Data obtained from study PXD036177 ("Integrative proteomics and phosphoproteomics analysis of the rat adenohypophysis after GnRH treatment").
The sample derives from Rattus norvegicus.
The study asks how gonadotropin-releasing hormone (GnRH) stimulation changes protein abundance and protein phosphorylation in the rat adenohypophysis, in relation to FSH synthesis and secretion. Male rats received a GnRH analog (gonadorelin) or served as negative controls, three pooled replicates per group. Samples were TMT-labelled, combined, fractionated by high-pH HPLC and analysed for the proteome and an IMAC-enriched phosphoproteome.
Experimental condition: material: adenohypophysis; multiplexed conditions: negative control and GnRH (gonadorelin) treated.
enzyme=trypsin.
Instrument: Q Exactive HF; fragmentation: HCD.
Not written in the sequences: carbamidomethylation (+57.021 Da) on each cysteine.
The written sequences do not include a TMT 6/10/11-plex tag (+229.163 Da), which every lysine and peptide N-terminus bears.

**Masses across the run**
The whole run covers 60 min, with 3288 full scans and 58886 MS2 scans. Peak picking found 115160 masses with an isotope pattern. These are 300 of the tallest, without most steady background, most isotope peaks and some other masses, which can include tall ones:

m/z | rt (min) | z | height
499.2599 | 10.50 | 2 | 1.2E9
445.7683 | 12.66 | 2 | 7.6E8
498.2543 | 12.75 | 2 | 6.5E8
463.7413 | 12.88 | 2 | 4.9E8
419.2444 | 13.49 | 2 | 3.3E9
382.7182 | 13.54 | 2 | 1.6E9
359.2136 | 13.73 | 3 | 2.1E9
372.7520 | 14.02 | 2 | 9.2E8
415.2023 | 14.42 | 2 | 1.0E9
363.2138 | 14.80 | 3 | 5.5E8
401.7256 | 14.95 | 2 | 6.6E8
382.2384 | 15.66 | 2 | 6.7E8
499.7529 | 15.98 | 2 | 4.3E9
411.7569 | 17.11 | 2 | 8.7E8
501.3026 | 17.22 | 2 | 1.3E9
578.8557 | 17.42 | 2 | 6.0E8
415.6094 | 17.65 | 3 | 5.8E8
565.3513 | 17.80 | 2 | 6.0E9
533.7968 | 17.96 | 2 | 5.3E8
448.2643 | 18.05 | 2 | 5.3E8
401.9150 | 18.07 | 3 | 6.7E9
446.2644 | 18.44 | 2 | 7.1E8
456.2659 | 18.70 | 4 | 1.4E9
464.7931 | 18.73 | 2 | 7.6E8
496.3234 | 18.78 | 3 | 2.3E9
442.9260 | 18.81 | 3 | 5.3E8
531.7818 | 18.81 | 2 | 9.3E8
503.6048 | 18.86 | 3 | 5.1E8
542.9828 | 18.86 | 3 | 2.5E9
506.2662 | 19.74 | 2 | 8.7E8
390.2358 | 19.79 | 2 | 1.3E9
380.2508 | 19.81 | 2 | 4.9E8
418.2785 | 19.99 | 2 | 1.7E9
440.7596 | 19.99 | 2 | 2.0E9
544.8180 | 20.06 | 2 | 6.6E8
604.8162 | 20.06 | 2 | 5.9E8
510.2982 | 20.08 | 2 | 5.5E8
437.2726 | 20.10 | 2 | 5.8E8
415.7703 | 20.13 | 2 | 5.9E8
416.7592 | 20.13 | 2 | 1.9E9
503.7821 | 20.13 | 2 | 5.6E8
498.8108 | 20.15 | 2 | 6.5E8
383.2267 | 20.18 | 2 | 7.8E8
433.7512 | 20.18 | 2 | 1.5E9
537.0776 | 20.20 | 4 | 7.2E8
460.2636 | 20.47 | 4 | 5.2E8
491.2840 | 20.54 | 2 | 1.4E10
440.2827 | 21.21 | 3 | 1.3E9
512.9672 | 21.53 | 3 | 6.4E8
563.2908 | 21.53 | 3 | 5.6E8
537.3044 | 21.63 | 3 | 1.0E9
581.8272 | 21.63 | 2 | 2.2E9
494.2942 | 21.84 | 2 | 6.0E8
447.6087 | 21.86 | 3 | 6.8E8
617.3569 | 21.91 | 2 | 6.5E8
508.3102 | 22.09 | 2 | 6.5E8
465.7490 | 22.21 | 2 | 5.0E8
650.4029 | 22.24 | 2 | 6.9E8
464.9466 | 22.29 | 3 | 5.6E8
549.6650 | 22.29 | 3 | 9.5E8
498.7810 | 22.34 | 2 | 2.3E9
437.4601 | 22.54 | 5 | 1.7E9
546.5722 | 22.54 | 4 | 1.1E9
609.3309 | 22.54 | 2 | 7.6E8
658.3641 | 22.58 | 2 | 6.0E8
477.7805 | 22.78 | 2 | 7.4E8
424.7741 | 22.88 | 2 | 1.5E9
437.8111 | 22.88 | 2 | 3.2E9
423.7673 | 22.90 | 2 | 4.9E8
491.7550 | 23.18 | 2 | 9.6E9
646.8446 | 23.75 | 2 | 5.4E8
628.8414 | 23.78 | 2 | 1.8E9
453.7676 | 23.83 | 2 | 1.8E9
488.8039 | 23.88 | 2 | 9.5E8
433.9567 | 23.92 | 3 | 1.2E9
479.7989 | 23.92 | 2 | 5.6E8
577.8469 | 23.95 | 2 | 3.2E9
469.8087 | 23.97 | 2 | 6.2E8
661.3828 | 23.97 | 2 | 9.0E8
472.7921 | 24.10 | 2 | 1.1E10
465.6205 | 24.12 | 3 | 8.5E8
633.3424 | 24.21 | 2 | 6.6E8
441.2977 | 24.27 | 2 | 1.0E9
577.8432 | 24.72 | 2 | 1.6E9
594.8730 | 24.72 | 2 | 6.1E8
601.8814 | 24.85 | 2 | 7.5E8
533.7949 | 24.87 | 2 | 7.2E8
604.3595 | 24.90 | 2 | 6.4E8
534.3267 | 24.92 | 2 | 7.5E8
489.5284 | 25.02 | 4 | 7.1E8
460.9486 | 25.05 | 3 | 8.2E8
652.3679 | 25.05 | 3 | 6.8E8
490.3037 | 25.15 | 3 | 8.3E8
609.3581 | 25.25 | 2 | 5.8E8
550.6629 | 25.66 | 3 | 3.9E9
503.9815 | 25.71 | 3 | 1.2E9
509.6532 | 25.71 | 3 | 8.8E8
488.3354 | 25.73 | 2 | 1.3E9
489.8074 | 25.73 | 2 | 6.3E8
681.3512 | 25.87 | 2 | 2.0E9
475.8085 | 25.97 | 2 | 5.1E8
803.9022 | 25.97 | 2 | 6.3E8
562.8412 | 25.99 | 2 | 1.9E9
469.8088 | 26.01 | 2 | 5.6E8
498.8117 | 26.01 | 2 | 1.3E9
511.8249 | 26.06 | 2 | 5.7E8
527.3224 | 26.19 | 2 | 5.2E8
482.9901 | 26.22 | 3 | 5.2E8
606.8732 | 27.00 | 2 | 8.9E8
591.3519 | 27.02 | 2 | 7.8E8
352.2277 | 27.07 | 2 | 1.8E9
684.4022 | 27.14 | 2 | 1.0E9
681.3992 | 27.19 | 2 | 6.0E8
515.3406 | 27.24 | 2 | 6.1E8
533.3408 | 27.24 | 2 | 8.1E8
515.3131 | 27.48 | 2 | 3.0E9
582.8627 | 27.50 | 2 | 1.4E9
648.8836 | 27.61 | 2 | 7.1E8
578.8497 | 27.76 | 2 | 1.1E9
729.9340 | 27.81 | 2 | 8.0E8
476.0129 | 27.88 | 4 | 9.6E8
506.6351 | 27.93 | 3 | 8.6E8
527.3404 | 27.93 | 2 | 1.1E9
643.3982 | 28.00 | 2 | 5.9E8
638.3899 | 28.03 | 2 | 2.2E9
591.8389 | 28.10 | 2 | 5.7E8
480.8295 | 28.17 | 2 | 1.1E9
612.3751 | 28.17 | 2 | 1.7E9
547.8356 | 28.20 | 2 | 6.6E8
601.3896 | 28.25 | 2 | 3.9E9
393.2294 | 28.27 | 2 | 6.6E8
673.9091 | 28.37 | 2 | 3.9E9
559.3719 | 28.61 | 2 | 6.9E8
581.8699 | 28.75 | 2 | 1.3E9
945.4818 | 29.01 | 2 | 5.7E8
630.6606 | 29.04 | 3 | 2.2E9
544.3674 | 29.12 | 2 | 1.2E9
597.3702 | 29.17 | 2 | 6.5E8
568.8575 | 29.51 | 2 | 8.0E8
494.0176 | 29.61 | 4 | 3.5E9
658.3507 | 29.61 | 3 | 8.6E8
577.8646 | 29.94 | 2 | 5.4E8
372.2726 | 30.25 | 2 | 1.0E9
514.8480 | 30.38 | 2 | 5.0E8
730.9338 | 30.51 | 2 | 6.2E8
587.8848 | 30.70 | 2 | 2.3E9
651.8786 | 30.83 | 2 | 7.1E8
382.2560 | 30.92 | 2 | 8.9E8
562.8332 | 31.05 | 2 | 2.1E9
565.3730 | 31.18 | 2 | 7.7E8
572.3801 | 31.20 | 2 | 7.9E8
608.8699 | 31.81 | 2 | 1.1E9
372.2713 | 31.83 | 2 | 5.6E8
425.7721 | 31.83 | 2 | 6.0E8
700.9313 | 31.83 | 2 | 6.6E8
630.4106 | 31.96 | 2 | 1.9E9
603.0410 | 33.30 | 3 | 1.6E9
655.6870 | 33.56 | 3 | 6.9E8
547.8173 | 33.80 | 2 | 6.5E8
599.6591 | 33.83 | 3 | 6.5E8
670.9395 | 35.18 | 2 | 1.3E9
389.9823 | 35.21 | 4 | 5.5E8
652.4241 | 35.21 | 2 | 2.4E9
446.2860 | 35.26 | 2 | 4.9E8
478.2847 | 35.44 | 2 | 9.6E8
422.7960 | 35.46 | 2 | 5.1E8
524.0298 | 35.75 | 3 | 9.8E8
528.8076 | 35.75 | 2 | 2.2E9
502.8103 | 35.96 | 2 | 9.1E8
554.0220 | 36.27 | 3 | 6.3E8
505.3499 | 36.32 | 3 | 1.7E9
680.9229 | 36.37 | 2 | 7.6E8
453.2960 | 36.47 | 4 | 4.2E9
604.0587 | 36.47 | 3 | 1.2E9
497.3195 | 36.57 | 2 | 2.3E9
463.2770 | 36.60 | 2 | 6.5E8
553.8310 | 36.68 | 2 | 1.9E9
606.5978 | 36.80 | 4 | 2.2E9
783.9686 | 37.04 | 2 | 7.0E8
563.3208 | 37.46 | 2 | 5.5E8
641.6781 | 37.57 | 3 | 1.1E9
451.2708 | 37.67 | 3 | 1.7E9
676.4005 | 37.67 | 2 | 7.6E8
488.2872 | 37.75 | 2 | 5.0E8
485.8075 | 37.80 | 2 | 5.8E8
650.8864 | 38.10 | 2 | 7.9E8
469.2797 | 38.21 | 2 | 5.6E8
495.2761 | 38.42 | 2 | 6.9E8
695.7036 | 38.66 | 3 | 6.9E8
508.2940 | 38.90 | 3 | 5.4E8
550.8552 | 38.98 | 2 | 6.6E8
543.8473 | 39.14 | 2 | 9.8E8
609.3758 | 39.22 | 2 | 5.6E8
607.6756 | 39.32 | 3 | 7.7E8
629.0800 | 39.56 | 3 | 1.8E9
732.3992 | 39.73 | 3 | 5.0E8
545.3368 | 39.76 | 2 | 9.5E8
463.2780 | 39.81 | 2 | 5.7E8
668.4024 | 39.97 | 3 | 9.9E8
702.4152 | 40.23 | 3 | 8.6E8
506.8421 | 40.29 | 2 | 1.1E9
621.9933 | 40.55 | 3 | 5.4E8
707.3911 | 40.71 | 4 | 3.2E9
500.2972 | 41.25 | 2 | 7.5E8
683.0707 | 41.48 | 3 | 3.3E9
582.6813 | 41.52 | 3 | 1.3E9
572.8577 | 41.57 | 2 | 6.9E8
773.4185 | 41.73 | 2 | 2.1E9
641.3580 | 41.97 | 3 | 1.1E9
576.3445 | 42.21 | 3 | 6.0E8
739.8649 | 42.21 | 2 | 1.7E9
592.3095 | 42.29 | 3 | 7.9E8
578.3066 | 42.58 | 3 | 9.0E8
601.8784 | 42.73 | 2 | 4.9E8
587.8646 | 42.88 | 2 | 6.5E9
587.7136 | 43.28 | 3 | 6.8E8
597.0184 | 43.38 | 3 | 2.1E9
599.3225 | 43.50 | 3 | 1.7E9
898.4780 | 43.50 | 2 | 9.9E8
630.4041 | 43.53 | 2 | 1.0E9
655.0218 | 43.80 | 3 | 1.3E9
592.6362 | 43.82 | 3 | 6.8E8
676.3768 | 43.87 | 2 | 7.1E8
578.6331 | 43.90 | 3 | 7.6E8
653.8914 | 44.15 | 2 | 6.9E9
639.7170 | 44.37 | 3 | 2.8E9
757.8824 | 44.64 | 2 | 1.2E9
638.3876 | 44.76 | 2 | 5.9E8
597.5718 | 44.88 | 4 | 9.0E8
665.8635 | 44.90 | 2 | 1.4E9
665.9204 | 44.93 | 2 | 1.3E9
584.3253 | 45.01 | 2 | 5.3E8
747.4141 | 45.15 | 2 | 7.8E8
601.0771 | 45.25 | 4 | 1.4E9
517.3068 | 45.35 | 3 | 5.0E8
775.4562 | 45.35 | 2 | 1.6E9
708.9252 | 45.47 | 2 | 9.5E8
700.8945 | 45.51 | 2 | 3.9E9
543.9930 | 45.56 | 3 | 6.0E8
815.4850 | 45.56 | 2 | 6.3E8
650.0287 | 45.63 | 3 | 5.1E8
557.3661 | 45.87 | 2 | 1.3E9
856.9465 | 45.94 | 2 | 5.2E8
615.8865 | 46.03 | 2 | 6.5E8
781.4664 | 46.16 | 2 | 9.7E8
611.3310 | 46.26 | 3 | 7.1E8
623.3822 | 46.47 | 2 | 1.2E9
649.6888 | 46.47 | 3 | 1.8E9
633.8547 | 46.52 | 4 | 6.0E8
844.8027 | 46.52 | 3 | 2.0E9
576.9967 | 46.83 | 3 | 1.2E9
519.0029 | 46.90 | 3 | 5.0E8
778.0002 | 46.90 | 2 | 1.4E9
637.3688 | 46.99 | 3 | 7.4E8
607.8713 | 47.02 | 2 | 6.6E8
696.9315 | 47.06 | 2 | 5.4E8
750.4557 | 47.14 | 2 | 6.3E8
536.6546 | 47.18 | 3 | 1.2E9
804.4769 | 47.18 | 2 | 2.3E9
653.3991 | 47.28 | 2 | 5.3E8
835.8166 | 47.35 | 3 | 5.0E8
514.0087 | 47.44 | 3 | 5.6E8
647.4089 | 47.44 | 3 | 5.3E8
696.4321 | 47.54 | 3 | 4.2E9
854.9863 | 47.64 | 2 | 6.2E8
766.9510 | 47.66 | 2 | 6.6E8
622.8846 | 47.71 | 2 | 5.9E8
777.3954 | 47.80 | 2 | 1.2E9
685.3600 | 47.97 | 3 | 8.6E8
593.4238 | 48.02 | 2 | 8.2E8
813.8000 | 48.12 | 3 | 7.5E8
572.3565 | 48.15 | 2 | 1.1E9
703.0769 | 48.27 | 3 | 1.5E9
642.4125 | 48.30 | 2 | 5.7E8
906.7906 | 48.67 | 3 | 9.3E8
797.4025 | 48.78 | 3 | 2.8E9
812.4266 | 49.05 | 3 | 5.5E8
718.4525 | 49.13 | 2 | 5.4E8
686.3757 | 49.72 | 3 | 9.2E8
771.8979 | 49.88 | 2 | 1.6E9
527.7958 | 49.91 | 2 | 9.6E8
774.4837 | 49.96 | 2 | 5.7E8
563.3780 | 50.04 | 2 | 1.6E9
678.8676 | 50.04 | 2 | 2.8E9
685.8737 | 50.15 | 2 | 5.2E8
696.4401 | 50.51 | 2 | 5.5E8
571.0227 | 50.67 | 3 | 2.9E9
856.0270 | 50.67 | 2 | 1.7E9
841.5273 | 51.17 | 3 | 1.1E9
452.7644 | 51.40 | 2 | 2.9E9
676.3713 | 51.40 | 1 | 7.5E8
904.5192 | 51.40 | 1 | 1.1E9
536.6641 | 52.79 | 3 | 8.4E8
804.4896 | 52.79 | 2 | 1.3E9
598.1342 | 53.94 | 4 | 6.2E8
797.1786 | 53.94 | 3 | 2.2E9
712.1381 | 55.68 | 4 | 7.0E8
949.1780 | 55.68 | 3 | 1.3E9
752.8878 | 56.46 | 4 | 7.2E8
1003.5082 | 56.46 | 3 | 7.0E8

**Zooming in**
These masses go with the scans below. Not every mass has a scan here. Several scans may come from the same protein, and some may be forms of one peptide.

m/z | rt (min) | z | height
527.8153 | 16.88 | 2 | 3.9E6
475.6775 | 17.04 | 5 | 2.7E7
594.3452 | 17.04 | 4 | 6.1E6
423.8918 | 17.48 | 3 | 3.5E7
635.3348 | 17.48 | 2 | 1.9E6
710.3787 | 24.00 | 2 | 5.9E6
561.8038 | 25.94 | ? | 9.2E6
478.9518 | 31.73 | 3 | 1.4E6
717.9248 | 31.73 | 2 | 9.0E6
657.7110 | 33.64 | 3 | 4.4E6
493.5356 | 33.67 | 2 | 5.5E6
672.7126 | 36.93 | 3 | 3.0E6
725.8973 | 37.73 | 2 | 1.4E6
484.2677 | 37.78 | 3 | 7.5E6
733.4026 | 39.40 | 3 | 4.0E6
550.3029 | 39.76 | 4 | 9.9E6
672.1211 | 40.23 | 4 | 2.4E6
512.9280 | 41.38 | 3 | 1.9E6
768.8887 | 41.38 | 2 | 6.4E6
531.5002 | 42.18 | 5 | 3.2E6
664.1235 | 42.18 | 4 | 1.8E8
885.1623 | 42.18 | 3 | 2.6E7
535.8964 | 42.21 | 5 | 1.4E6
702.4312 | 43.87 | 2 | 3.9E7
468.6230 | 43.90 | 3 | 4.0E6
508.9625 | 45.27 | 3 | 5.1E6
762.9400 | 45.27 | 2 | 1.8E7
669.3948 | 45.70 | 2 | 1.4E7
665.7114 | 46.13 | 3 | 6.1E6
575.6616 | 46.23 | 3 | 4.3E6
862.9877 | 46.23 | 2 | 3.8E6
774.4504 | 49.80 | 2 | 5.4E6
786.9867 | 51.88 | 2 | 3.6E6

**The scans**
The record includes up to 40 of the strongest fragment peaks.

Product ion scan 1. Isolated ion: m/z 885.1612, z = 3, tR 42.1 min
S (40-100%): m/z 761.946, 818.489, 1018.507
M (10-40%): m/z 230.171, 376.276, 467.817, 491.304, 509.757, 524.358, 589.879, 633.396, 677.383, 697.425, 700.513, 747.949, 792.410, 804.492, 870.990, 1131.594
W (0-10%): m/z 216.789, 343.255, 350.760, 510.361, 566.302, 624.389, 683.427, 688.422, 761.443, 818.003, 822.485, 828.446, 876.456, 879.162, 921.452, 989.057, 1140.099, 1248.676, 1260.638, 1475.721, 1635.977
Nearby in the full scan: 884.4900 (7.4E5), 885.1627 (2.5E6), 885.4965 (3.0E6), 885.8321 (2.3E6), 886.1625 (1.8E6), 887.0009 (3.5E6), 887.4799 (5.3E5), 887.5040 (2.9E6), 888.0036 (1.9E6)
What each peak is:
m/z 376.276: y(1) +K
m/z 491.304: y(2) +D
m/z 677.383: y(3) +W
m/z 792.410: y(4) +D
m/z 921.452: y(5) +E
m/z 1018.507: y(6) +P
m/z 509.757: y(6)++
m/z 1131.594: y(7) +L
m/z 566.302: y(7)++
m/z 1260.638: y(8) +E
m/z 1475.721: y(10) +SQ
m/z 343.255: b(1) +I
m/z 700.513: b(2) +K
m/z 350.760: b(2)++
m/z 467.817: b(4)++ +PH
m/z 524.358: b(5)++ +L
m/z 589.879: b(6)++ +M
m/z 633.396: b(7)++ +S
m/z 697.425: b(8)++ +Q
m/z 761.946: b(9)++ +E
m/z 1635.977: b(10) +L
m/z 818.489: b(10)++
m/z 989.057: b(13)++ +PED
m/z 624.389: b(7)-H2O++
m/z 688.422: b(8)-H2O++
m/z 879.162: precursor-H2O+++
m/z 230.171: tag ion
Leading candidate: IKPHLMSQELPEDWDK, 99%

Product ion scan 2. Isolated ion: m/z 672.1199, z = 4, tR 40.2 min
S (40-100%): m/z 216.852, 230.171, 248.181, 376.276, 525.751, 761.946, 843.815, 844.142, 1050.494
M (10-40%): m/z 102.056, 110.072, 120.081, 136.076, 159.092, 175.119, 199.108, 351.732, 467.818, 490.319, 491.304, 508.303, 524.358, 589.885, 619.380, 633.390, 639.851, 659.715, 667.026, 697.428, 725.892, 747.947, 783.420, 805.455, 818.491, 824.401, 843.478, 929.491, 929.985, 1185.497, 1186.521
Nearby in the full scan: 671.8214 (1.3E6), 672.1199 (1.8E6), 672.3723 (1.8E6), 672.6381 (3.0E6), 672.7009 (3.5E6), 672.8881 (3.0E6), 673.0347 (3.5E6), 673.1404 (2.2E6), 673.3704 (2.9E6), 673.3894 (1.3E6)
Relative to scan 1, this peptide measures about 31.99 Da heavier. Recurring here: scan 1's b(5)++, b(6)++, b(7)++, b(8)++, b(9)++, b(10)++, y(1) and y(2). Moved by the same mass, divided by the ion's charge: that scan's y(4) to 824.401, y(6) to 1050.494, y(6)++ to 525.751.
What each peak is:
m/z 376.276: y(1) +K
m/z 491.304: y(2) +D
m/z 824.401: y(4) +DW(diox)
m/z 1050.494: y(6) +PE
m/z 525.751: y(6)++
m/z 467.818: b(4)++
m/z 524.358: b(5)++ +L
m/z 589.885: b(6)++ +M
m/z 633.390: b(7)++ +S
m/z 697.428: b(8)++ +Q
m/z 761.946: b(9)++ +E
m/z 508.303: b(9)+++
m/z 818.491: b(10)++ +L
m/z 102.056: immonium E
m/z 110.072: immonium H
m/z 159.092: immonium W
m/z 230.171: tag ion
Leading candidate: IKPHLMSQELPEDW(diox)DK, 85%; else something else, 15%

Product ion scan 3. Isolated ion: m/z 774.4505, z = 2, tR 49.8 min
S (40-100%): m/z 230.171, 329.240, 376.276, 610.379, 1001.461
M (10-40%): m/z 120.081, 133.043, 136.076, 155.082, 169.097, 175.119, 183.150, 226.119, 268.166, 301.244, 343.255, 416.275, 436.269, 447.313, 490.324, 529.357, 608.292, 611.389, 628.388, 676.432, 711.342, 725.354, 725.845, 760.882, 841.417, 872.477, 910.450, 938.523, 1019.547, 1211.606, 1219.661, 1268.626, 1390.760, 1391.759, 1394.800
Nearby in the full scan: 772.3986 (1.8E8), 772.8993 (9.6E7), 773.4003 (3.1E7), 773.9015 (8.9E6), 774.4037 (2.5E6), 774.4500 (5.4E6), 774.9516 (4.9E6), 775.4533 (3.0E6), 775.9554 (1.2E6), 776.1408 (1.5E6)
What each peak is:
m/z 376.276: y(1) +K
m/z 447.313: y(2) +A
m/z 610.379: y(3) +Y
m/z 872.477: y(5) +FD
m/z 1019.547: y(6) +F
m/z 1219.661: y(8) +SI
m/z 329.240: b(1) +V
m/z 416.275: b(2) +S
m/z 529.357: b(3) +I
m/z 676.432: b(4) +F
m/z 938.523: b(6) +FD
m/z 301.244: a(1)
m/z 120.081: immonium F
m/z 136.076: immonium Y
m/z 230.171: tag ion
Leading candidate: VSIFFDYAK, 99%

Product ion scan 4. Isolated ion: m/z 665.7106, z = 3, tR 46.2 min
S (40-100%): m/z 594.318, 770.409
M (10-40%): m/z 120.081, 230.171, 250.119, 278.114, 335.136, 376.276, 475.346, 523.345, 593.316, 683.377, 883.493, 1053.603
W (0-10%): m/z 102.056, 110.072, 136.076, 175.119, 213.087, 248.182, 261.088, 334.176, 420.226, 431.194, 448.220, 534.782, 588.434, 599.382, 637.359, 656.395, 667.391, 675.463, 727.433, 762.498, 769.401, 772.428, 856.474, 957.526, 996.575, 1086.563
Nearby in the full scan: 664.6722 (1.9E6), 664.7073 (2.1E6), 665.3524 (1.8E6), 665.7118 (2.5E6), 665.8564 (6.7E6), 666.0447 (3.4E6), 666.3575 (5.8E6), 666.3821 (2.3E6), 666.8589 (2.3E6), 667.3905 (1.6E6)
What each peak is:
m/z 376.276: y(1) +K
m/z 475.346: y(2) +V
m/z 588.434: y(3) +L
m/z 675.463: y(4) +S
m/z 762.498: y(5) +S
m/z 599.382: b(3) +QIQ
m/z 656.395: b(4) +G
m/z 727.433: b(5) +A
m/z 856.474: b(6) +E
m/z 957.526: b(7) +T
m/z 1086.563: b(8) +E
m/z 102.056: immonium E
m/z 120.081: immonium F
m/z 230.171: tag ion
Leading candidate: QIQGAETEFSSLVK, 99%

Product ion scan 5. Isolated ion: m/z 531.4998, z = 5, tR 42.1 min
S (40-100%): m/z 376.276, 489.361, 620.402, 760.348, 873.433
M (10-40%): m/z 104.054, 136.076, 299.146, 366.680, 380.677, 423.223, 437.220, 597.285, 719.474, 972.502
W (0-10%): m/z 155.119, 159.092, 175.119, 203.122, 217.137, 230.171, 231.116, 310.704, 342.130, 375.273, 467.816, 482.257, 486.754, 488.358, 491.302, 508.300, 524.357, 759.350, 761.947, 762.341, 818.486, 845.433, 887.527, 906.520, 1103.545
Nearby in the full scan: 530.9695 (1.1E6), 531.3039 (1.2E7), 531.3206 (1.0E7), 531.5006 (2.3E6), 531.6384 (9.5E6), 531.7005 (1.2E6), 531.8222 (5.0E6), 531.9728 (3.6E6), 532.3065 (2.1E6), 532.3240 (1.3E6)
Same neutral mass as scan 1, in a different charge state and at about the same time. Recurring here: that scan's b(4)++, b(5)++, b(9)++, b(10)++, y(1) and y(2).
What each peak is:
m/z 376.276: y(1) +K
m/z 491.302: y(2) +D
m/z 467.816: b(4)++
m/z 524.357: b(5)++ +L
m/z 761.947: b(9)++
m/z 508.300: b(9)+++
m/z 818.486: b(10)++ +L
m/z 104.054: immonium M
m/z 159.092: immonium W
m/z 230.171: tag ion
Leading candidate: IKPHLMSQELPEDWDK, 90%
Likely interfering peptide: HDDYLVMLK, 3+, precursor 531.30. Ions: b(2) 482.257, y(2) 489.361, b(3) 597.285, y(3) 620.402, b(4) 760.348, b(5) 873.433, b(6) 972.502, b(7) 1103.545

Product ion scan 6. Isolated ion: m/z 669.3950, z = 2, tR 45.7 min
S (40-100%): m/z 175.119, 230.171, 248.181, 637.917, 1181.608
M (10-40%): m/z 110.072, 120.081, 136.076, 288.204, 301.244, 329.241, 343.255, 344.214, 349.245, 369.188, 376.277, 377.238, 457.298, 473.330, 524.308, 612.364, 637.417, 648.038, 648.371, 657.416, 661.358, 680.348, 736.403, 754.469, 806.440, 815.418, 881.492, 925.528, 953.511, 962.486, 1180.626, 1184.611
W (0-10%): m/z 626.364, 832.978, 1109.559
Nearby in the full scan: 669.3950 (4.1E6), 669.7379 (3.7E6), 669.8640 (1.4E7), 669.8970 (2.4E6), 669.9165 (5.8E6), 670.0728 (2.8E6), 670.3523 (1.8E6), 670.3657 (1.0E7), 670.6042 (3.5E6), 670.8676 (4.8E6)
What each peak is:
m/z 175.119: y(1) +R
m/z 881.492: y(7)
m/z 344.214: b(1) +N
m/z 457.298: b(2) +L
m/z 754.469: b(5) +PTV
m/z 120.081: immonium F
m/z 136.076: immonium Y
m/z 230.171: tag ion
Leading candidate: NLPTVFVYR, 99%
Likely interfering peptide: FFPANFPNR, 2+, precursor 669.86. Ions: b(2) 524.308, b(5) 806.440, y(7) 815.418, b(6) 953.511, y(8) 962.486

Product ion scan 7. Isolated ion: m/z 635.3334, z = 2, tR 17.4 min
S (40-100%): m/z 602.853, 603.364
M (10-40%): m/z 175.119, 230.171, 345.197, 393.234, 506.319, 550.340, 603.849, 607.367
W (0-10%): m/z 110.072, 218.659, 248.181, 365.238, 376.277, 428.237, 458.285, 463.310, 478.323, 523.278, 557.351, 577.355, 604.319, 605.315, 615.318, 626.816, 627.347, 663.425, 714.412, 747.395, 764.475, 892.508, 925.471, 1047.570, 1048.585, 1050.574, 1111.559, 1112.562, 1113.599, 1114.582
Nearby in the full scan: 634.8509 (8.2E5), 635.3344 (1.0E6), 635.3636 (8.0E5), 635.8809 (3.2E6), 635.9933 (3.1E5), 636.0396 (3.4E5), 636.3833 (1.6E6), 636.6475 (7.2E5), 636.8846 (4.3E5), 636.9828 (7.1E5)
What each peak is:
m/z 175.119: y(1) +R
m/z 523.278: y(4) +PHN
m/z 925.471: y(8)
m/z 345.197: b(1) +D
m/z 747.395: b(5)
m/z 626.816: precursor-NH3++
m/z 110.072: immonium H
m/z 230.171: tag ion
Leading candidate: DMTGLPHNR, 90%

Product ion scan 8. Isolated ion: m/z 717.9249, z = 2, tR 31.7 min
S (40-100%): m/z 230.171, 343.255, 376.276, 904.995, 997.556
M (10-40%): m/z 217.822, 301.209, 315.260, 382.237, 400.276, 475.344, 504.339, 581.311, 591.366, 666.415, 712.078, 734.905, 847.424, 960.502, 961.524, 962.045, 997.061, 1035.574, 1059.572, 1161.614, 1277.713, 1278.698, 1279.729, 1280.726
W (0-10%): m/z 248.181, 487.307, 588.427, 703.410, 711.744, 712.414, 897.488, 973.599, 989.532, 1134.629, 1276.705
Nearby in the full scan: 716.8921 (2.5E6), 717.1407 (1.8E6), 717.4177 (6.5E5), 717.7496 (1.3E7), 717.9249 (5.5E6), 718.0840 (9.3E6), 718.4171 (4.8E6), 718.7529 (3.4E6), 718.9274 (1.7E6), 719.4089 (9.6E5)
What each peak is:
m/z 376.276: y(1) +K
m/z 475.344: y(2) +V
m/z 588.427: y(3) +I
m/z 1035.574: y(7)
m/z 1134.629: y(8) +V
m/z 301.209: b(1) +A
m/z 400.276: b(2) +V
m/z 487.307: b(3) +S
m/z 847.424: b(6) +CAE
m/z 960.502: b(7) +I
m/z 1059.572: b(8) +V
m/z 230.171: tag ion
Leading candidate: AVSCAEIVK, 99%

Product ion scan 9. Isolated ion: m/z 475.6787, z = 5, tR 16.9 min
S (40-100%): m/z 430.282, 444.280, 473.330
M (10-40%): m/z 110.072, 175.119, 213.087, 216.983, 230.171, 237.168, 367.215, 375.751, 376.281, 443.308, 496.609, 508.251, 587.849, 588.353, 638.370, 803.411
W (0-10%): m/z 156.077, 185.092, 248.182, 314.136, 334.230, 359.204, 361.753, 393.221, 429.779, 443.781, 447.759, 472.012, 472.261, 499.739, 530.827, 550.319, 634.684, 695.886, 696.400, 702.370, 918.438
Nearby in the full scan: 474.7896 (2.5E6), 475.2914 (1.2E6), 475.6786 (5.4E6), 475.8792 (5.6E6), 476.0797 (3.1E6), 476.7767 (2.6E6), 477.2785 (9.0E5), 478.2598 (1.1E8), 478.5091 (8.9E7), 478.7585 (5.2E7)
What each peak is:
m/z 376.281: y(1) +K
m/z 473.330: y(2) +P
m/z 237.168: y(2)++
m/z 588.353: y(3) +D
m/z 530.827: y(5)++ +KD
m/z 587.849: y(6)++ +N
m/z 638.370: y(7)++ +T
m/z 695.886: y(8)++ +D
m/z 496.609: y(9)+++ +P
m/z 375.751: b(2)++ +KY
m/z 444.280: b(3)++ +H
m/z 550.319: b(5)++ +PD
m/z 367.215: b(5)+++
m/z 634.684: b(10)+++
m/z 185.092: internal PD-CO
m/z 213.087: internal PD
m/z 314.136: internal PDT
m/z 110.072: immonium H
m/z 230.171: tag ion
Leading candidate: KYHPDTNKDDPK, 99%

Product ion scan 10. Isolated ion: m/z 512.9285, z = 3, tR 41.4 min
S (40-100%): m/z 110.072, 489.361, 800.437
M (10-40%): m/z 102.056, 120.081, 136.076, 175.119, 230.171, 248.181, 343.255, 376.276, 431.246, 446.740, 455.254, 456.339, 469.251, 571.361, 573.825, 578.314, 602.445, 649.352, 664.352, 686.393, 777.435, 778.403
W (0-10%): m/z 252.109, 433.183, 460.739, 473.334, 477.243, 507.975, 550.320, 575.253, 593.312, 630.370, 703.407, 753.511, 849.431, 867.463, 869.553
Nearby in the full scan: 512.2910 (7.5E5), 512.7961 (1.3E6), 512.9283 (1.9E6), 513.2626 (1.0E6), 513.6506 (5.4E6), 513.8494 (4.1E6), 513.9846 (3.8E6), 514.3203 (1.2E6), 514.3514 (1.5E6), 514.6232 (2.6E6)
What each peak is:
m/z 433.183: y(3) +HNY
m/z 575.253: y(5) +AA
m/z 431.246: b(2) +SN
m/z 578.314: b(3) +F
m/z 649.352: b(4) +A
m/z 849.431: b(6) +EA
m/z 550.320: a(3)
m/z 102.056: immonium E
m/z 110.072: immonium H
m/z 120.081: immonium F
m/z 136.076: immonium Y
m/z 230.171: tag ion
Leading candidate: SNFAEALAAHNY, 85%; else something else, 15%

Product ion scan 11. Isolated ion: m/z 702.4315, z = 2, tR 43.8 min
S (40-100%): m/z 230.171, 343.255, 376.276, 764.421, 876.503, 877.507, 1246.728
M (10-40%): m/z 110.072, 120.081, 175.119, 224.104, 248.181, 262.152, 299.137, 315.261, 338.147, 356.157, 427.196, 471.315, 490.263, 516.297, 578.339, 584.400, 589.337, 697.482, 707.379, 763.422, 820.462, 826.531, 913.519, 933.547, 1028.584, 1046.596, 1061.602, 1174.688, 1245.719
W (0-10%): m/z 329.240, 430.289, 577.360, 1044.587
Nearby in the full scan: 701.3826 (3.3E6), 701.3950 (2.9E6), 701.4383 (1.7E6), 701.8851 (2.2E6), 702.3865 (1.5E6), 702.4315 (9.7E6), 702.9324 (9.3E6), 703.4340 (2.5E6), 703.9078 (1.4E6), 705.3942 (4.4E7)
What each peak is:
m/z 376.276: y(1) +K
m/z 578.339: y(3) +SD
m/z 707.379: y(4) +E
m/z 820.462: y(5) +L
m/z 933.547: y(6) +L
m/z 1061.602: y(7) +Q
m/z 343.255: b(1) +L
m/z 471.315: b(2) +Q
m/z 584.400: b(3) +L
m/z 697.482: b(4) +L
m/z 826.531: b(5) +E
m/z 1028.584: b(7) +SD
m/z 1044.587: y(7)-NH3
m/z 315.261: a(1)
m/z 230.171: tag ion
Leading candidate: LQLLESDK, 99%

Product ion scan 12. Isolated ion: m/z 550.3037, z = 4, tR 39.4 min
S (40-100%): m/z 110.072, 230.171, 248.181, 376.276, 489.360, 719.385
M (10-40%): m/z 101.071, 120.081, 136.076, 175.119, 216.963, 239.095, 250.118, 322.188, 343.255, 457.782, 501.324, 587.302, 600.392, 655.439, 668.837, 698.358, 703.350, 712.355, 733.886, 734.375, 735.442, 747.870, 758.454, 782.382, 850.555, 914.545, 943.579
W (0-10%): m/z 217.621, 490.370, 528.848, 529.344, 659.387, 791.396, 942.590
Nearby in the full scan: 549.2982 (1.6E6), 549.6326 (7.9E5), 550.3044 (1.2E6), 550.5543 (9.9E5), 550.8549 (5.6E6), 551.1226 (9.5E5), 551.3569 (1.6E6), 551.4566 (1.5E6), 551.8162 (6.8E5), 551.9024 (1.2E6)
What each peak is:
m/z 376.276: y(1) +K
m/z 489.360: y(2) +L
m/z 587.302: b(8)++
m/z 668.837: b(9)++ +Y
m/z 712.355: b(10)++ +S
m/z 747.870: b(11)++ +A
m/z 791.396: b(12)++ +S
m/z 600.392: y(3)-NH3
m/z 758.454: y(5)-NH3
m/z 703.350: b(10)-H2O++
m/z 782.382: b(12)-H2O++
m/z 101.071: immonium Q
m/z 120.081: immonium F
m/z 136.076: immonium Y
m/z 230.171: tag ion
Leading candidate: DELGFRPEYSASQLK, 99%

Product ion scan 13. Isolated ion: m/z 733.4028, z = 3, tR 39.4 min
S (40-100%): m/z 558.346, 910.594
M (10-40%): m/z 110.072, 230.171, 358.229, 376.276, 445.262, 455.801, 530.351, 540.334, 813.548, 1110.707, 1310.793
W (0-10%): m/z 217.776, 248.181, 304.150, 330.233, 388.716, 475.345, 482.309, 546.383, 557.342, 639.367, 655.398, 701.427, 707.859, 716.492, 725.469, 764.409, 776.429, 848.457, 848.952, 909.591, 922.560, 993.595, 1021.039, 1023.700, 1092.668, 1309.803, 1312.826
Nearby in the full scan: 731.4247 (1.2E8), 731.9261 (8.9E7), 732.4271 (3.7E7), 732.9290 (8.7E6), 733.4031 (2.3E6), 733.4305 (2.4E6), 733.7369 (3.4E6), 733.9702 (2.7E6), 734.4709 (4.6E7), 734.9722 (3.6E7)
What each peak is:
m/z 376.276: y(1) +K
m/z 230.171: tag ion
Leading candidate: DELGFRPEYSASQLK, 60%; else something else, 40%

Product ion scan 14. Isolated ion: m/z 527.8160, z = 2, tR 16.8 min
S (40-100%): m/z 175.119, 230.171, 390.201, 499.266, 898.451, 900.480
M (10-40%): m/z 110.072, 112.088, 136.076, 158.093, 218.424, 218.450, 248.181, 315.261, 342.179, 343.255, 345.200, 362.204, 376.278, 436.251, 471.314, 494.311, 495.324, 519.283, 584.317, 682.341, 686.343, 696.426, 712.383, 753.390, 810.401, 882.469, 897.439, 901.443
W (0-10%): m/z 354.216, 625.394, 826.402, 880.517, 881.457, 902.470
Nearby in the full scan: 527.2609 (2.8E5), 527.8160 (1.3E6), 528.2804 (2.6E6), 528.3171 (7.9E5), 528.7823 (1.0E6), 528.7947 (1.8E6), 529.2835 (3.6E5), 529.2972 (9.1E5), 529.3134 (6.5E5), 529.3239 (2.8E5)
What each peak is:
m/z 175.119: y(1) +R
m/z 584.317: y(6)
m/z 712.383: y(7) +Q
m/z 343.255: b(1) +L
m/z 471.314: b(2) +Q
m/z 625.394: b(4) +PG
m/z 696.426: b(5) +A
m/z 880.517: b(7) +PS
m/z 158.093: y(1)-NH3
m/z 342.179: y(3)-NH3
m/z 315.261: a(1)
m/z 112.088: immonium R-NH3
m/z 230.171: tag ion
Leading candidate: LQPGAPSR, 99%

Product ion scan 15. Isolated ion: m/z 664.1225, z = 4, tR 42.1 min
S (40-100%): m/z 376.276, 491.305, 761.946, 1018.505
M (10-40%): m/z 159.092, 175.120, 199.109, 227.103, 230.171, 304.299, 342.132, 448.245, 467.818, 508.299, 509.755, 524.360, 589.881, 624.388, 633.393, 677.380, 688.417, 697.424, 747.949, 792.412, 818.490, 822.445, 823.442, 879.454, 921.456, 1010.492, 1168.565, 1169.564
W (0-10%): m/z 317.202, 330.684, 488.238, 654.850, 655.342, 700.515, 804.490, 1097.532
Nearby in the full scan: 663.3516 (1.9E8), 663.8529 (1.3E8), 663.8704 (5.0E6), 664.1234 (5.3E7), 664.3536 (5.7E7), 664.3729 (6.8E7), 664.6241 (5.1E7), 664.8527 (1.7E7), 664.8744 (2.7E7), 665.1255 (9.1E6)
The same neutral mass as scan 1, at another charge and at about the same time. The peaks in common include that scan's b(10)++, y(1), y(2), y(3), y(4), y(5), y(6) and y(6)++.
What each peak is:
m/z 376.276: y(1) +K
m/z 491.305: y(2) +D
m/z 677.380: y(3) +W
m/z 792.412: y(4) +D
m/z 921.456: y(5) +E
m/z 1018.505: y(6) +P
m/z 509.755: y(6)++
m/z 700.515: b(2) +IK
m/z 467.818: b(4)++ +PH
m/z 524.360: b(5)++ +L
m/z 589.881: b(6)++ +M
m/z 633.393: b(7)++ +S
m/z 697.424: b(8)++ +Q
m/z 761.946: b(9)++ +E
m/z 508.299: b(9)+++
m/z 818.490: b(10)++ +L
m/z 330.684: y(3)-NH3++
m/z 624.388: b(7)-H2O++
m/z 688.417: b(8)-H2O++
m/z 199.109: internal PE-CO
m/z 227.103: internal PE
m/z 342.132: internal PED
m/z 159.092: immonium W
m/z 230.171: tag ion
Leading candidate: IKPHLMSQELPEDWDK, 99%

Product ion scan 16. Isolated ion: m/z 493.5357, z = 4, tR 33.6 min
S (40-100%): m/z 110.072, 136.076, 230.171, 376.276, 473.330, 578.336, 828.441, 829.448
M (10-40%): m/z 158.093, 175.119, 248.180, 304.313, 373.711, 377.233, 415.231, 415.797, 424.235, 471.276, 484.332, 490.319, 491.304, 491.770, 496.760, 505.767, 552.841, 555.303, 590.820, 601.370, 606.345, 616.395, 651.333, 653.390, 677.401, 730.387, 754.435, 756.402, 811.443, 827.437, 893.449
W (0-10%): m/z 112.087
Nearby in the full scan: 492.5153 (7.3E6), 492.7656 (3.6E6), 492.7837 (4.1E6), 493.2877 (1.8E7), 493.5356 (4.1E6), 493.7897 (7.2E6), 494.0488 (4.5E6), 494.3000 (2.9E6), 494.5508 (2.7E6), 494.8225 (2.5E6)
What each peak is:
m/z 376.276: y(1) +K
m/z 491.304: y(2) +D
m/z 578.336: y(3) +S
m/z 677.401: y(4) +V
m/z 373.711: b(4)++
m/z 424.235: b(5)++ +T
m/z 505.767: b(6)++ +Y
m/z 555.303: b(7)++ +V
m/z 590.820: b(8)++ +A
m/z 829.448: b(5)-H2O
m/z 415.231: b(5)-H2O++
m/z 496.760: b(6)-H2O++
m/z 110.072: immonium H
m/z 136.076: immonium Y
m/z 230.171: tag ion
Leading candidate: HHEITYVALVSDK at M+1, 99%

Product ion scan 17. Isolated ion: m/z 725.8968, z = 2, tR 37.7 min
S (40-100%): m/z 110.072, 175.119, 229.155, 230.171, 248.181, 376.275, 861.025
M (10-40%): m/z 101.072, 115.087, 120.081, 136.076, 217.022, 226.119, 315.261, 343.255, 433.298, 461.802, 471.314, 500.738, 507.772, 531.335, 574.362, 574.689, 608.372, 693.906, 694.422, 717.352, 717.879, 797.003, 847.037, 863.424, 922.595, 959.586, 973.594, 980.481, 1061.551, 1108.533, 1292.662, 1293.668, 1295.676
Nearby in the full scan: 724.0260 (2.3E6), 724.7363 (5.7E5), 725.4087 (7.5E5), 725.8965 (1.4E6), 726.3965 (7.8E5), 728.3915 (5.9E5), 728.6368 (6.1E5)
What each peak is:
m/z 175.119: y(1) +R
m/z 980.481: y(7)
m/z 1108.533: y(8) +Q
m/z 343.255: b(1) +L
m/z 471.314: b(2) +Q
m/z 608.372: b(3) +H
m/z 507.772: b(6)++ +MFQ
m/z 315.261: a(1)
m/z 101.072: immonium Q
m/z 110.072: immonium H
m/z 120.081: immonium F
m/z 136.076: immonium Y
m/z 230.171: tag ion
Leading candidate: LQHMFQVYR, 99%

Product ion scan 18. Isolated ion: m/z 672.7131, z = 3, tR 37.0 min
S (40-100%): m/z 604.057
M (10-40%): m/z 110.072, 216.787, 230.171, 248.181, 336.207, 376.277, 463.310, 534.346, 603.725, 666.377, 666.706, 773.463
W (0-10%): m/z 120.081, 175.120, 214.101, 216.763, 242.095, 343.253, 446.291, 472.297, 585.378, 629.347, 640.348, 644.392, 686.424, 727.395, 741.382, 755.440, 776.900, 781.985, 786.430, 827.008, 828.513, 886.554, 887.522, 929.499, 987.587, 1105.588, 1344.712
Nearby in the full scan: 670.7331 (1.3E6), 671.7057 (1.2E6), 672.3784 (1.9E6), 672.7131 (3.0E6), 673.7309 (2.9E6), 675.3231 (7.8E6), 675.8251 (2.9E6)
What each peak is:
m/z 376.277: y(1) +K
m/z 463.310: y(2) +S
m/z 534.346: y(3) +A
m/z 336.207: y(4)++ +H
m/z 786.430: y(5) +D
m/z 343.253: b(1) +L
m/z 472.297: b(2) +E
m/z 585.378: b(3) +I
m/z 686.424: b(4) +T
m/z 773.463: b(5) +S
m/z 886.554: b(6) +L
m/z 987.587: b(7) +T
m/z 1344.712: b(10) +NQD
m/z 741.382: b(11)++ +H
m/z 776.900: b(12)++ +A
m/z 755.440: b(5)-H2O
m/z 666.377: precursor-H2O+++
m/z 666.706: precursor-NH3+++
m/z 110.072: immonium H
m/z 230.171: tag ion
Leading candidate: LEITSLTNQDHASK at M+1, 99%

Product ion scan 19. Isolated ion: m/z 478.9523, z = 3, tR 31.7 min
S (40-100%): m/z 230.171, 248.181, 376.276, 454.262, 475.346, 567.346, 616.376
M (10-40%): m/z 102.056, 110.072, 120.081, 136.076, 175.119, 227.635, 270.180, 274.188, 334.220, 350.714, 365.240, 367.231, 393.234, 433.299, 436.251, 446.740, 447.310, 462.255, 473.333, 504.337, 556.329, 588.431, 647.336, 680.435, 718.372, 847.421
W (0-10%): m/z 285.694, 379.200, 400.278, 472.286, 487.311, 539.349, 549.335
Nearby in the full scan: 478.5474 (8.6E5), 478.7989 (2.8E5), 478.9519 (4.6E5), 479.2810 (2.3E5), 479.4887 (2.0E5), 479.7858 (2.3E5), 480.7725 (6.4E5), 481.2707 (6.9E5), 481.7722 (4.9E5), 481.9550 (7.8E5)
Same neutral mass as scan 8, at another charge and at about the same time. Shared peaks include scan 8's b(2), b(3), b(6), y(1), y(2) and y(3).
What each peak is:
m/z 376.276: y(1) +K
m/z 475.346: y(2) +V
m/z 588.431: y(3) +I
m/z 400.278: b(2) +AV
m/z 487.311: b(3) +S
m/z 647.336: b(4) +C
m/z 718.372: b(5) +A
m/z 847.421: b(6) +E
m/z 102.056: immonium E
m/z 230.171: tag ion
Leading candidate: AVSCAEIVK, 99%

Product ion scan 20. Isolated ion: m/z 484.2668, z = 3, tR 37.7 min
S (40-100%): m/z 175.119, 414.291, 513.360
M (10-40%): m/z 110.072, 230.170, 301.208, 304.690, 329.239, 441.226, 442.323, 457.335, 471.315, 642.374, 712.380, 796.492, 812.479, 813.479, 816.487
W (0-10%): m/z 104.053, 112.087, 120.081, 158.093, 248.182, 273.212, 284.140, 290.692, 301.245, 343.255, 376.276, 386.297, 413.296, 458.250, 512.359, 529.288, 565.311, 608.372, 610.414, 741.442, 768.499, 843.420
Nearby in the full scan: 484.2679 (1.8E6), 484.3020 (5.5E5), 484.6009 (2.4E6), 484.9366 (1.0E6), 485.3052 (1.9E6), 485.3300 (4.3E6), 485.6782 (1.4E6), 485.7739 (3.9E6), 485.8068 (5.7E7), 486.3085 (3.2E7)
Same neutral mass as scan 17, at another charge and at about the same time. Shared peaks include that scan's b(1), b(2), b(3) and y(1).
What each peak is:
m/z 175.119: y(1) +R
m/z 565.311: y(4) +QVY
m/z 712.380: y(5) +F
m/z 843.420: y(6) +M
m/z 343.255: b(1) +L
m/z 471.315: b(2) +Q
m/z 608.372: b(3) +H
m/z 304.690: b(3)++
m/z 158.093: y(1)-NH3
m/z 104.053: immonium M
m/z 110.072: immonium H
m/z 112.087: immonium R-NH3
m/z 120.081: immonium F
m/z 230.170: tag ion
Leading candidate: LQHMFQVYR, 99%

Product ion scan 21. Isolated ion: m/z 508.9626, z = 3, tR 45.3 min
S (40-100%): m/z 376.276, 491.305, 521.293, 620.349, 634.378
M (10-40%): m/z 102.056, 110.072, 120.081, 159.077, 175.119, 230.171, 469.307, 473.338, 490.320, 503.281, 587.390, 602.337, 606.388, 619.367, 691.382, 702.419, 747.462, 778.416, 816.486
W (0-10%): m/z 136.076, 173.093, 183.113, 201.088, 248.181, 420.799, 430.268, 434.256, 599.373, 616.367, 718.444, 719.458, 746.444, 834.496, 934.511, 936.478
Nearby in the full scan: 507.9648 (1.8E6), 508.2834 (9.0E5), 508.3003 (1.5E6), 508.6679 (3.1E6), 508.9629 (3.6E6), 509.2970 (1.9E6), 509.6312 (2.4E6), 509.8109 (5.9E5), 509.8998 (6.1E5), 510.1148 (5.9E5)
What each peak is:
m/z 376.276: y(1) +K
m/z 491.305: y(2) +D
m/z 620.349: y(3) +E
m/z 691.382: y(4) +A
m/z 778.416: y(5) +S
m/z 434.256: b(2) +GF
m/z 521.293: b(3) +S
m/z 634.378: b(4) +L
m/z 747.462: b(5) +L
m/z 834.496: b(6) +S
m/z 602.337: y(3)-H2O
m/z 616.367: b(4)-H2O
m/z 816.486: b(6)-H2O
m/z 159.077: internal SA
m/z 173.093: internal AE-CO
m/z 201.088: internal AE
m/z 102.056: immonium E
m/z 120.081: immonium F
m/z 230.171: tag ion
Leading candidate: GFSLLSAEDK, 99%

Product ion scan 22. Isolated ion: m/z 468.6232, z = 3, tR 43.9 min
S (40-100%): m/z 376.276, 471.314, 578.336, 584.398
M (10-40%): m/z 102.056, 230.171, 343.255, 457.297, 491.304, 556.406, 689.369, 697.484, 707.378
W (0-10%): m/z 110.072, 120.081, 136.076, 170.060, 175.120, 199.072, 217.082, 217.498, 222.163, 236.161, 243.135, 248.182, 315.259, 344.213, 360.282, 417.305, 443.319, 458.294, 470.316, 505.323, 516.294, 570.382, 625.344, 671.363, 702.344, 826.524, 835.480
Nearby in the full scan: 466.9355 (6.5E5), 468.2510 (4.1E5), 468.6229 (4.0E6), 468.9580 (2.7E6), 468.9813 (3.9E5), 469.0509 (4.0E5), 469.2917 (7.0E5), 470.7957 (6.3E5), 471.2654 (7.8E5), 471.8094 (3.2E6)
Same neutral mass as scan 11, at another charge and at about the same time. The peaks in common include that scan's b(1), b(2), b(3), b(4), b(5), y(1), y(3) and y(4).
What each peak is:
m/z 376.276: y(1) +K
m/z 491.304: y(2) +D
m/z 578.336: y(3) +S
m/z 707.378: y(4) +E
m/z 343.255: b(1) +L
m/z 471.314: b(2) +Q
m/z 584.398: b(3) +L
m/z 697.484: b(4) +L
m/z 826.524: b(5) +E
m/z 689.369: y(4)-H2O
m/z 315.259: a(1)
m/z 443.319: a(2)
m/z 556.406: a(3)
m/z 199.072: internal ES-H2O
m/z 217.082: internal ES
m/z 243.135: internal LE
m/z 102.056: immonium E
m/z 230.171: tag ion
Leading candidate: LQLLESDK, 99%

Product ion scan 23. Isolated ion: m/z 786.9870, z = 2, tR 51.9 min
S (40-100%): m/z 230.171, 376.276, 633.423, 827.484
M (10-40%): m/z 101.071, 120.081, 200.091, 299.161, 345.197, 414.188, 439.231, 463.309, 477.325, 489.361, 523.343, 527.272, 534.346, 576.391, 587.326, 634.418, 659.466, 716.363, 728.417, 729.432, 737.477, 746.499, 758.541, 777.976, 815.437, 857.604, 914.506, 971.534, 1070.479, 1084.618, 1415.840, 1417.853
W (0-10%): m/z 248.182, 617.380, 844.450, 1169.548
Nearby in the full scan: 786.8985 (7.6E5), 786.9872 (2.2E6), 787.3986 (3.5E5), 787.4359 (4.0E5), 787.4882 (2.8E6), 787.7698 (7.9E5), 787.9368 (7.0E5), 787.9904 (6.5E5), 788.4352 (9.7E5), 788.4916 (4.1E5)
What each peak is:
m/z 376.276: y(1) +K
m/z 489.361: y(2) +L
m/z 659.466: y(4) +GL
m/z 758.541: y(5) +V
m/z 857.604: y(6) +V
m/z 345.197: b(1) +D
m/z 587.326: b(3) +LE
m/z 716.363: b(4) +E
m/z 815.437: b(5) +V
m/z 914.506: b(6) +V
m/z 971.534: b(7) +G
m/z 1084.618: b(8) +L
m/z 777.976: precursor-H2O++
m/z 230.171: tag ion
Leading candidate: DLEEVVGLLK, 99%

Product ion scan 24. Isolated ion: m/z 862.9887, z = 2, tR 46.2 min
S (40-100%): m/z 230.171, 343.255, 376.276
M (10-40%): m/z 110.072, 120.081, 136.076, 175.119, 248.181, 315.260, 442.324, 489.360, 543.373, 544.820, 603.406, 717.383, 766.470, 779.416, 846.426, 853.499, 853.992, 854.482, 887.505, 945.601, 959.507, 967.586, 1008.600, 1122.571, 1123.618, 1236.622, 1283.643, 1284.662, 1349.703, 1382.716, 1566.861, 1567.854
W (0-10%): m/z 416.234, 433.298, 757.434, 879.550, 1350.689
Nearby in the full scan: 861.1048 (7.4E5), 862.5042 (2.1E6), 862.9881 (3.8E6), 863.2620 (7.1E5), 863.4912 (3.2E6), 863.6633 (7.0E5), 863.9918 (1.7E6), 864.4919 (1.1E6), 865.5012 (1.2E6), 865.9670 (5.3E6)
What each peak is:
m/z 376.276: y(1) +K
m/z 489.360: y(2) +I
m/z 603.406: y(3) +N
m/z 766.470: y(4) +Y
m/z 879.550: y(5) +I
m/z 1008.600: y(6) +E
m/z 1123.618: y(7) +D
m/z 1283.643: y(8) +C
m/z 1382.716: y(9) +V
m/z 343.255: b(1) +L
m/z 442.324: b(2) +V
m/z 717.383: b(4) +CD
m/z 846.426: b(5) +E
m/z 959.507: b(6) +I
m/z 1122.571: b(7) +Y
m/z 1236.622: b(8) +N
m/z 1349.703: b(9) +I
m/z 315.260: a(1)
m/z 853.992: precursor-H2O++
m/z 854.482: precursor-NH3++
m/z 136.076: immonium Y
m/z 230.171: tag ion
Leading candidate: LVCDEIYNIK, 99%

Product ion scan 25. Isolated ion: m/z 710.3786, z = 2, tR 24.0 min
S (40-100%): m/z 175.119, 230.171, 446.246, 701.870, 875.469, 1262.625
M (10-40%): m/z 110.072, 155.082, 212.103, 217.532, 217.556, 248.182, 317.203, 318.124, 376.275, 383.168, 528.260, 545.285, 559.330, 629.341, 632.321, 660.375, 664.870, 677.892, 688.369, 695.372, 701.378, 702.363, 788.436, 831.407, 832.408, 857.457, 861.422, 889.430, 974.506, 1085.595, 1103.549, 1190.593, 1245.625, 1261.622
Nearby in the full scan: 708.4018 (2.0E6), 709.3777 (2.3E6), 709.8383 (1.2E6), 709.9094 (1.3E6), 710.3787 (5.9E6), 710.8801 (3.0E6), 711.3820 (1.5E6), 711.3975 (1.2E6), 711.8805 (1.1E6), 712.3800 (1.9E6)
What each peak is:
m/z 175.119: y(1) +R
m/z 545.285: y(4) +PIC
m/z 632.321: y(5) +S
m/z 861.422: y(7) +TQ
m/z 974.506: y(8) +I
m/z 1103.549: y(9) +E
m/z 317.203: b(1) +S
m/z 446.246: b(2) +E
m/z 559.330: b(3) +I
m/z 660.375: b(4) +T
m/z 788.436: b(5) +Q
m/z 875.469: b(6) +S
m/z 1085.595: b(8) +PI
m/z 1245.625: b(9) +C
m/z 318.124: y(2)-NH3
m/z 528.260: y(4)-NH3
m/z 857.457: b(6)-H2O
m/z 701.378: precursor-H2O++
m/z 701.870: precursor-NH3++
m/z 230.171: tag ion
Leading candidate: SEITQSPICR, 99%

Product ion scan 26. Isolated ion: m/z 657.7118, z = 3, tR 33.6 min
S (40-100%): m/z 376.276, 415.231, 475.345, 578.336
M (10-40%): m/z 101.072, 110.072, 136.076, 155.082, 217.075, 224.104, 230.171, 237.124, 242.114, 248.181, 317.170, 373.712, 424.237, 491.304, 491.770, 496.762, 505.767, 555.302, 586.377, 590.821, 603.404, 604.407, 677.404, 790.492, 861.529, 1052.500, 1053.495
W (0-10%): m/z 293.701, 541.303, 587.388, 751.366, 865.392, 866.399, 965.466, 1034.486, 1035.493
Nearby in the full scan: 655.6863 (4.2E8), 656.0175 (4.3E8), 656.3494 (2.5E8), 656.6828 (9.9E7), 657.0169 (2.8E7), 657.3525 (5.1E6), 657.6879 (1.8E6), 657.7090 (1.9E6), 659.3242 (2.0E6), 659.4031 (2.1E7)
What each peak is:
m/z 376.276: y(1) +K
m/z 491.304: y(2) +D
m/z 578.336: y(3) +S
m/z 677.404: y(4) +V
m/z 790.492: y(5) +L
m/z 861.529: y(6) +A
m/z 317.170: b(3)++ +HHE
m/z 373.712: b(4)++ +I
m/z 424.237: b(5)++ +T
m/z 505.767: b(6)++ +Y
m/z 555.302: b(7)++ +V
m/z 590.821: b(8)++ +A
m/z 415.231: b(5)-H2O++
m/z 496.762: b(6)-H2O++
m/z 110.072: immonium H
m/z 136.076: immonium Y
m/z 230.171: tag ion
Leading candidate: HHEITYVALVSDK at M+1, 99%

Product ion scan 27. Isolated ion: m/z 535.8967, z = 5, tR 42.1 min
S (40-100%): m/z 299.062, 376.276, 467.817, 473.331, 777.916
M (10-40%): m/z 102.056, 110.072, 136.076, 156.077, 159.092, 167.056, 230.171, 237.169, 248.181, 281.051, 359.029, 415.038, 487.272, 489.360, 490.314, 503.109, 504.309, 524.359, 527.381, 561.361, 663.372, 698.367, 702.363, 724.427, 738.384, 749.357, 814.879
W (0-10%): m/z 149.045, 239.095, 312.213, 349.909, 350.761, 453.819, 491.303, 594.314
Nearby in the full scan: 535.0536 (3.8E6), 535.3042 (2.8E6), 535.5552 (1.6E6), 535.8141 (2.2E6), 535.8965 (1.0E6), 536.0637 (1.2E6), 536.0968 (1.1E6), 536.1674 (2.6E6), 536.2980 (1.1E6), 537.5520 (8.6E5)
What each peak is:
m/z 376.276: y(1) +K
m/z 491.303: y(2) +D
m/z 749.357: y(10)++
m/z 814.879: y(11)++ +M
m/z 350.761: b(2)++ +IK
m/z 467.817: b(4)++ +PH
m/z 312.213: b(4)+++
m/z 524.359: b(5)++ +L
m/z 349.909: b(5)+++
m/z 102.056: immonium E
m/z 110.072: immonium H
m/z 159.092: immonium W
m/z 230.171: tag ion
Leading candidate: IKPHLMSQELPEDWDK plus a sodium ion in place of a proton (+21.982 Da), site not determined, 40%; else something else, 60%

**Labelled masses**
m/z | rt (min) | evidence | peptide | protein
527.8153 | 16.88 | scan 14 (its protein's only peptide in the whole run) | LQPGAPSR | Ig-like domain-containing protein (F1LWW1) (rests on one peptide)
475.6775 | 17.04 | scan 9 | KYHPDTNKDDPK | Dnaja3
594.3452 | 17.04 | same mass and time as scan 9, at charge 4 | KYHPDTNKDDPK | Dnaja3
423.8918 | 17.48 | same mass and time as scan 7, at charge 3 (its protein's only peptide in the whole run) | DMTGLPHNR | Agfg1 (rests on one peptide)
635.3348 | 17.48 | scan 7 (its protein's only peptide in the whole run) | DMTGLPHNR | Agfg1 (rests on one peptide)
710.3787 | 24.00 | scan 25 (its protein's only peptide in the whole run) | SEITQSPICR | Zfyve16 (rests on one peptide)
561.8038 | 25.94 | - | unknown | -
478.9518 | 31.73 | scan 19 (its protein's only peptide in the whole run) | AVSCAEIVK | Rpp25l (rests on one peptide)
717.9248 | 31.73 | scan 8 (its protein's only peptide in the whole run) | AVSCAEIVK | Rpp25l (rests on one peptide)
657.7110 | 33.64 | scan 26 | HHEITYVALVSDK at M+1 | Eif2ak4
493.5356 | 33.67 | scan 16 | HHEITYVALVSDK at M+1 | Eif2ak4
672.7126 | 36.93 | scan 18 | LEITSLTNQDHASK at M+1 | Eif2ak4
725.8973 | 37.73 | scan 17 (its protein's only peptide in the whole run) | LQHMFQVYR | Cd1d (rests on one peptide)
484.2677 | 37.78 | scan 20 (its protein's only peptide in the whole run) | LQHMFQVYR | Cd1d (rests on one peptide)
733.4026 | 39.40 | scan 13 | DELGFRPEYSASQLK (uncertain) | Parp1, if the peptide is right
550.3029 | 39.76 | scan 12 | DELGFRPEYSASQLK | Parp1
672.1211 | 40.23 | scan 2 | IKPHLMSQELPEDW(diox)DK | P4hb
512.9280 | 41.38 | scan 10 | SNFAEALAAHNY | P4hb
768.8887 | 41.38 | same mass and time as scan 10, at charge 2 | SNFAEALAAHNY | P4hb
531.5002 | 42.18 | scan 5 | IKPHLMSQELPEDWDK | P4hb
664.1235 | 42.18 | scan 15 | IKPHLMSQELPEDWDK | P4hb
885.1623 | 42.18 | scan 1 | IKPHLMSQELPEDWDK | P4hb
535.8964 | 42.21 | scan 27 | IKPHLMSQELPEDWDK and a sodium ion in place of a proton (+21.982 Da), position not fixed by the fragments (only a guess) | P4hb, if the peptide is right
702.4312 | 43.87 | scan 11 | LQLLESDK | Parp1
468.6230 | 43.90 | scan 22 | LQLLESDK | Parp1
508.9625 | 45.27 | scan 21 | GFSLLSAEDK | Parp1
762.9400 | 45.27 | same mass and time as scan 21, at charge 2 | GFSLLSAEDK | Parp1
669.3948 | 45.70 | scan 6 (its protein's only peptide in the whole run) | NLPTVFVYR | Pdcl3 (rests on one peptide)
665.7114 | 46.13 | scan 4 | QIQGAETEFSSLVK | Eif2ak4
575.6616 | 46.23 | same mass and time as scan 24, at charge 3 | LVCDEIYNIK | Eif2ak4
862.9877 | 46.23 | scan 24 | LVCDEIYNIK | Eif2ak4
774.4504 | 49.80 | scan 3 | VSIFFDYAK | Atp6v1h
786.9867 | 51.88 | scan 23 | DLEEVVGLLK | Eif2ak4

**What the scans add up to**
- Scans 1, 2, 5, 10 and 15: 2 peptides of Protein disulfide-isomerase (P4hb, P04785). These scans cover residues 34-45 and 353-368 of its 509 residues. Scan 27 may belong here too.
- Scans 4, 16, 18, 23, 24 and 26: 5 peptides of eIF-2-alpha kinase GCN2 (Eif2ak4, D4A7V9). These scans cover residues 201-214, 339-352, 1294-1303, 1445-1457 and 1618-1627 of its 1649 residues.
- Scans 11, 12, 21 and 22: 3 peptides of Poly [ADP-ribose] polymerase 1 (Parp1, P27008). These scans cover residues 168-192 and 572-579 of its 1014 residues. Scan 13 may belong here too.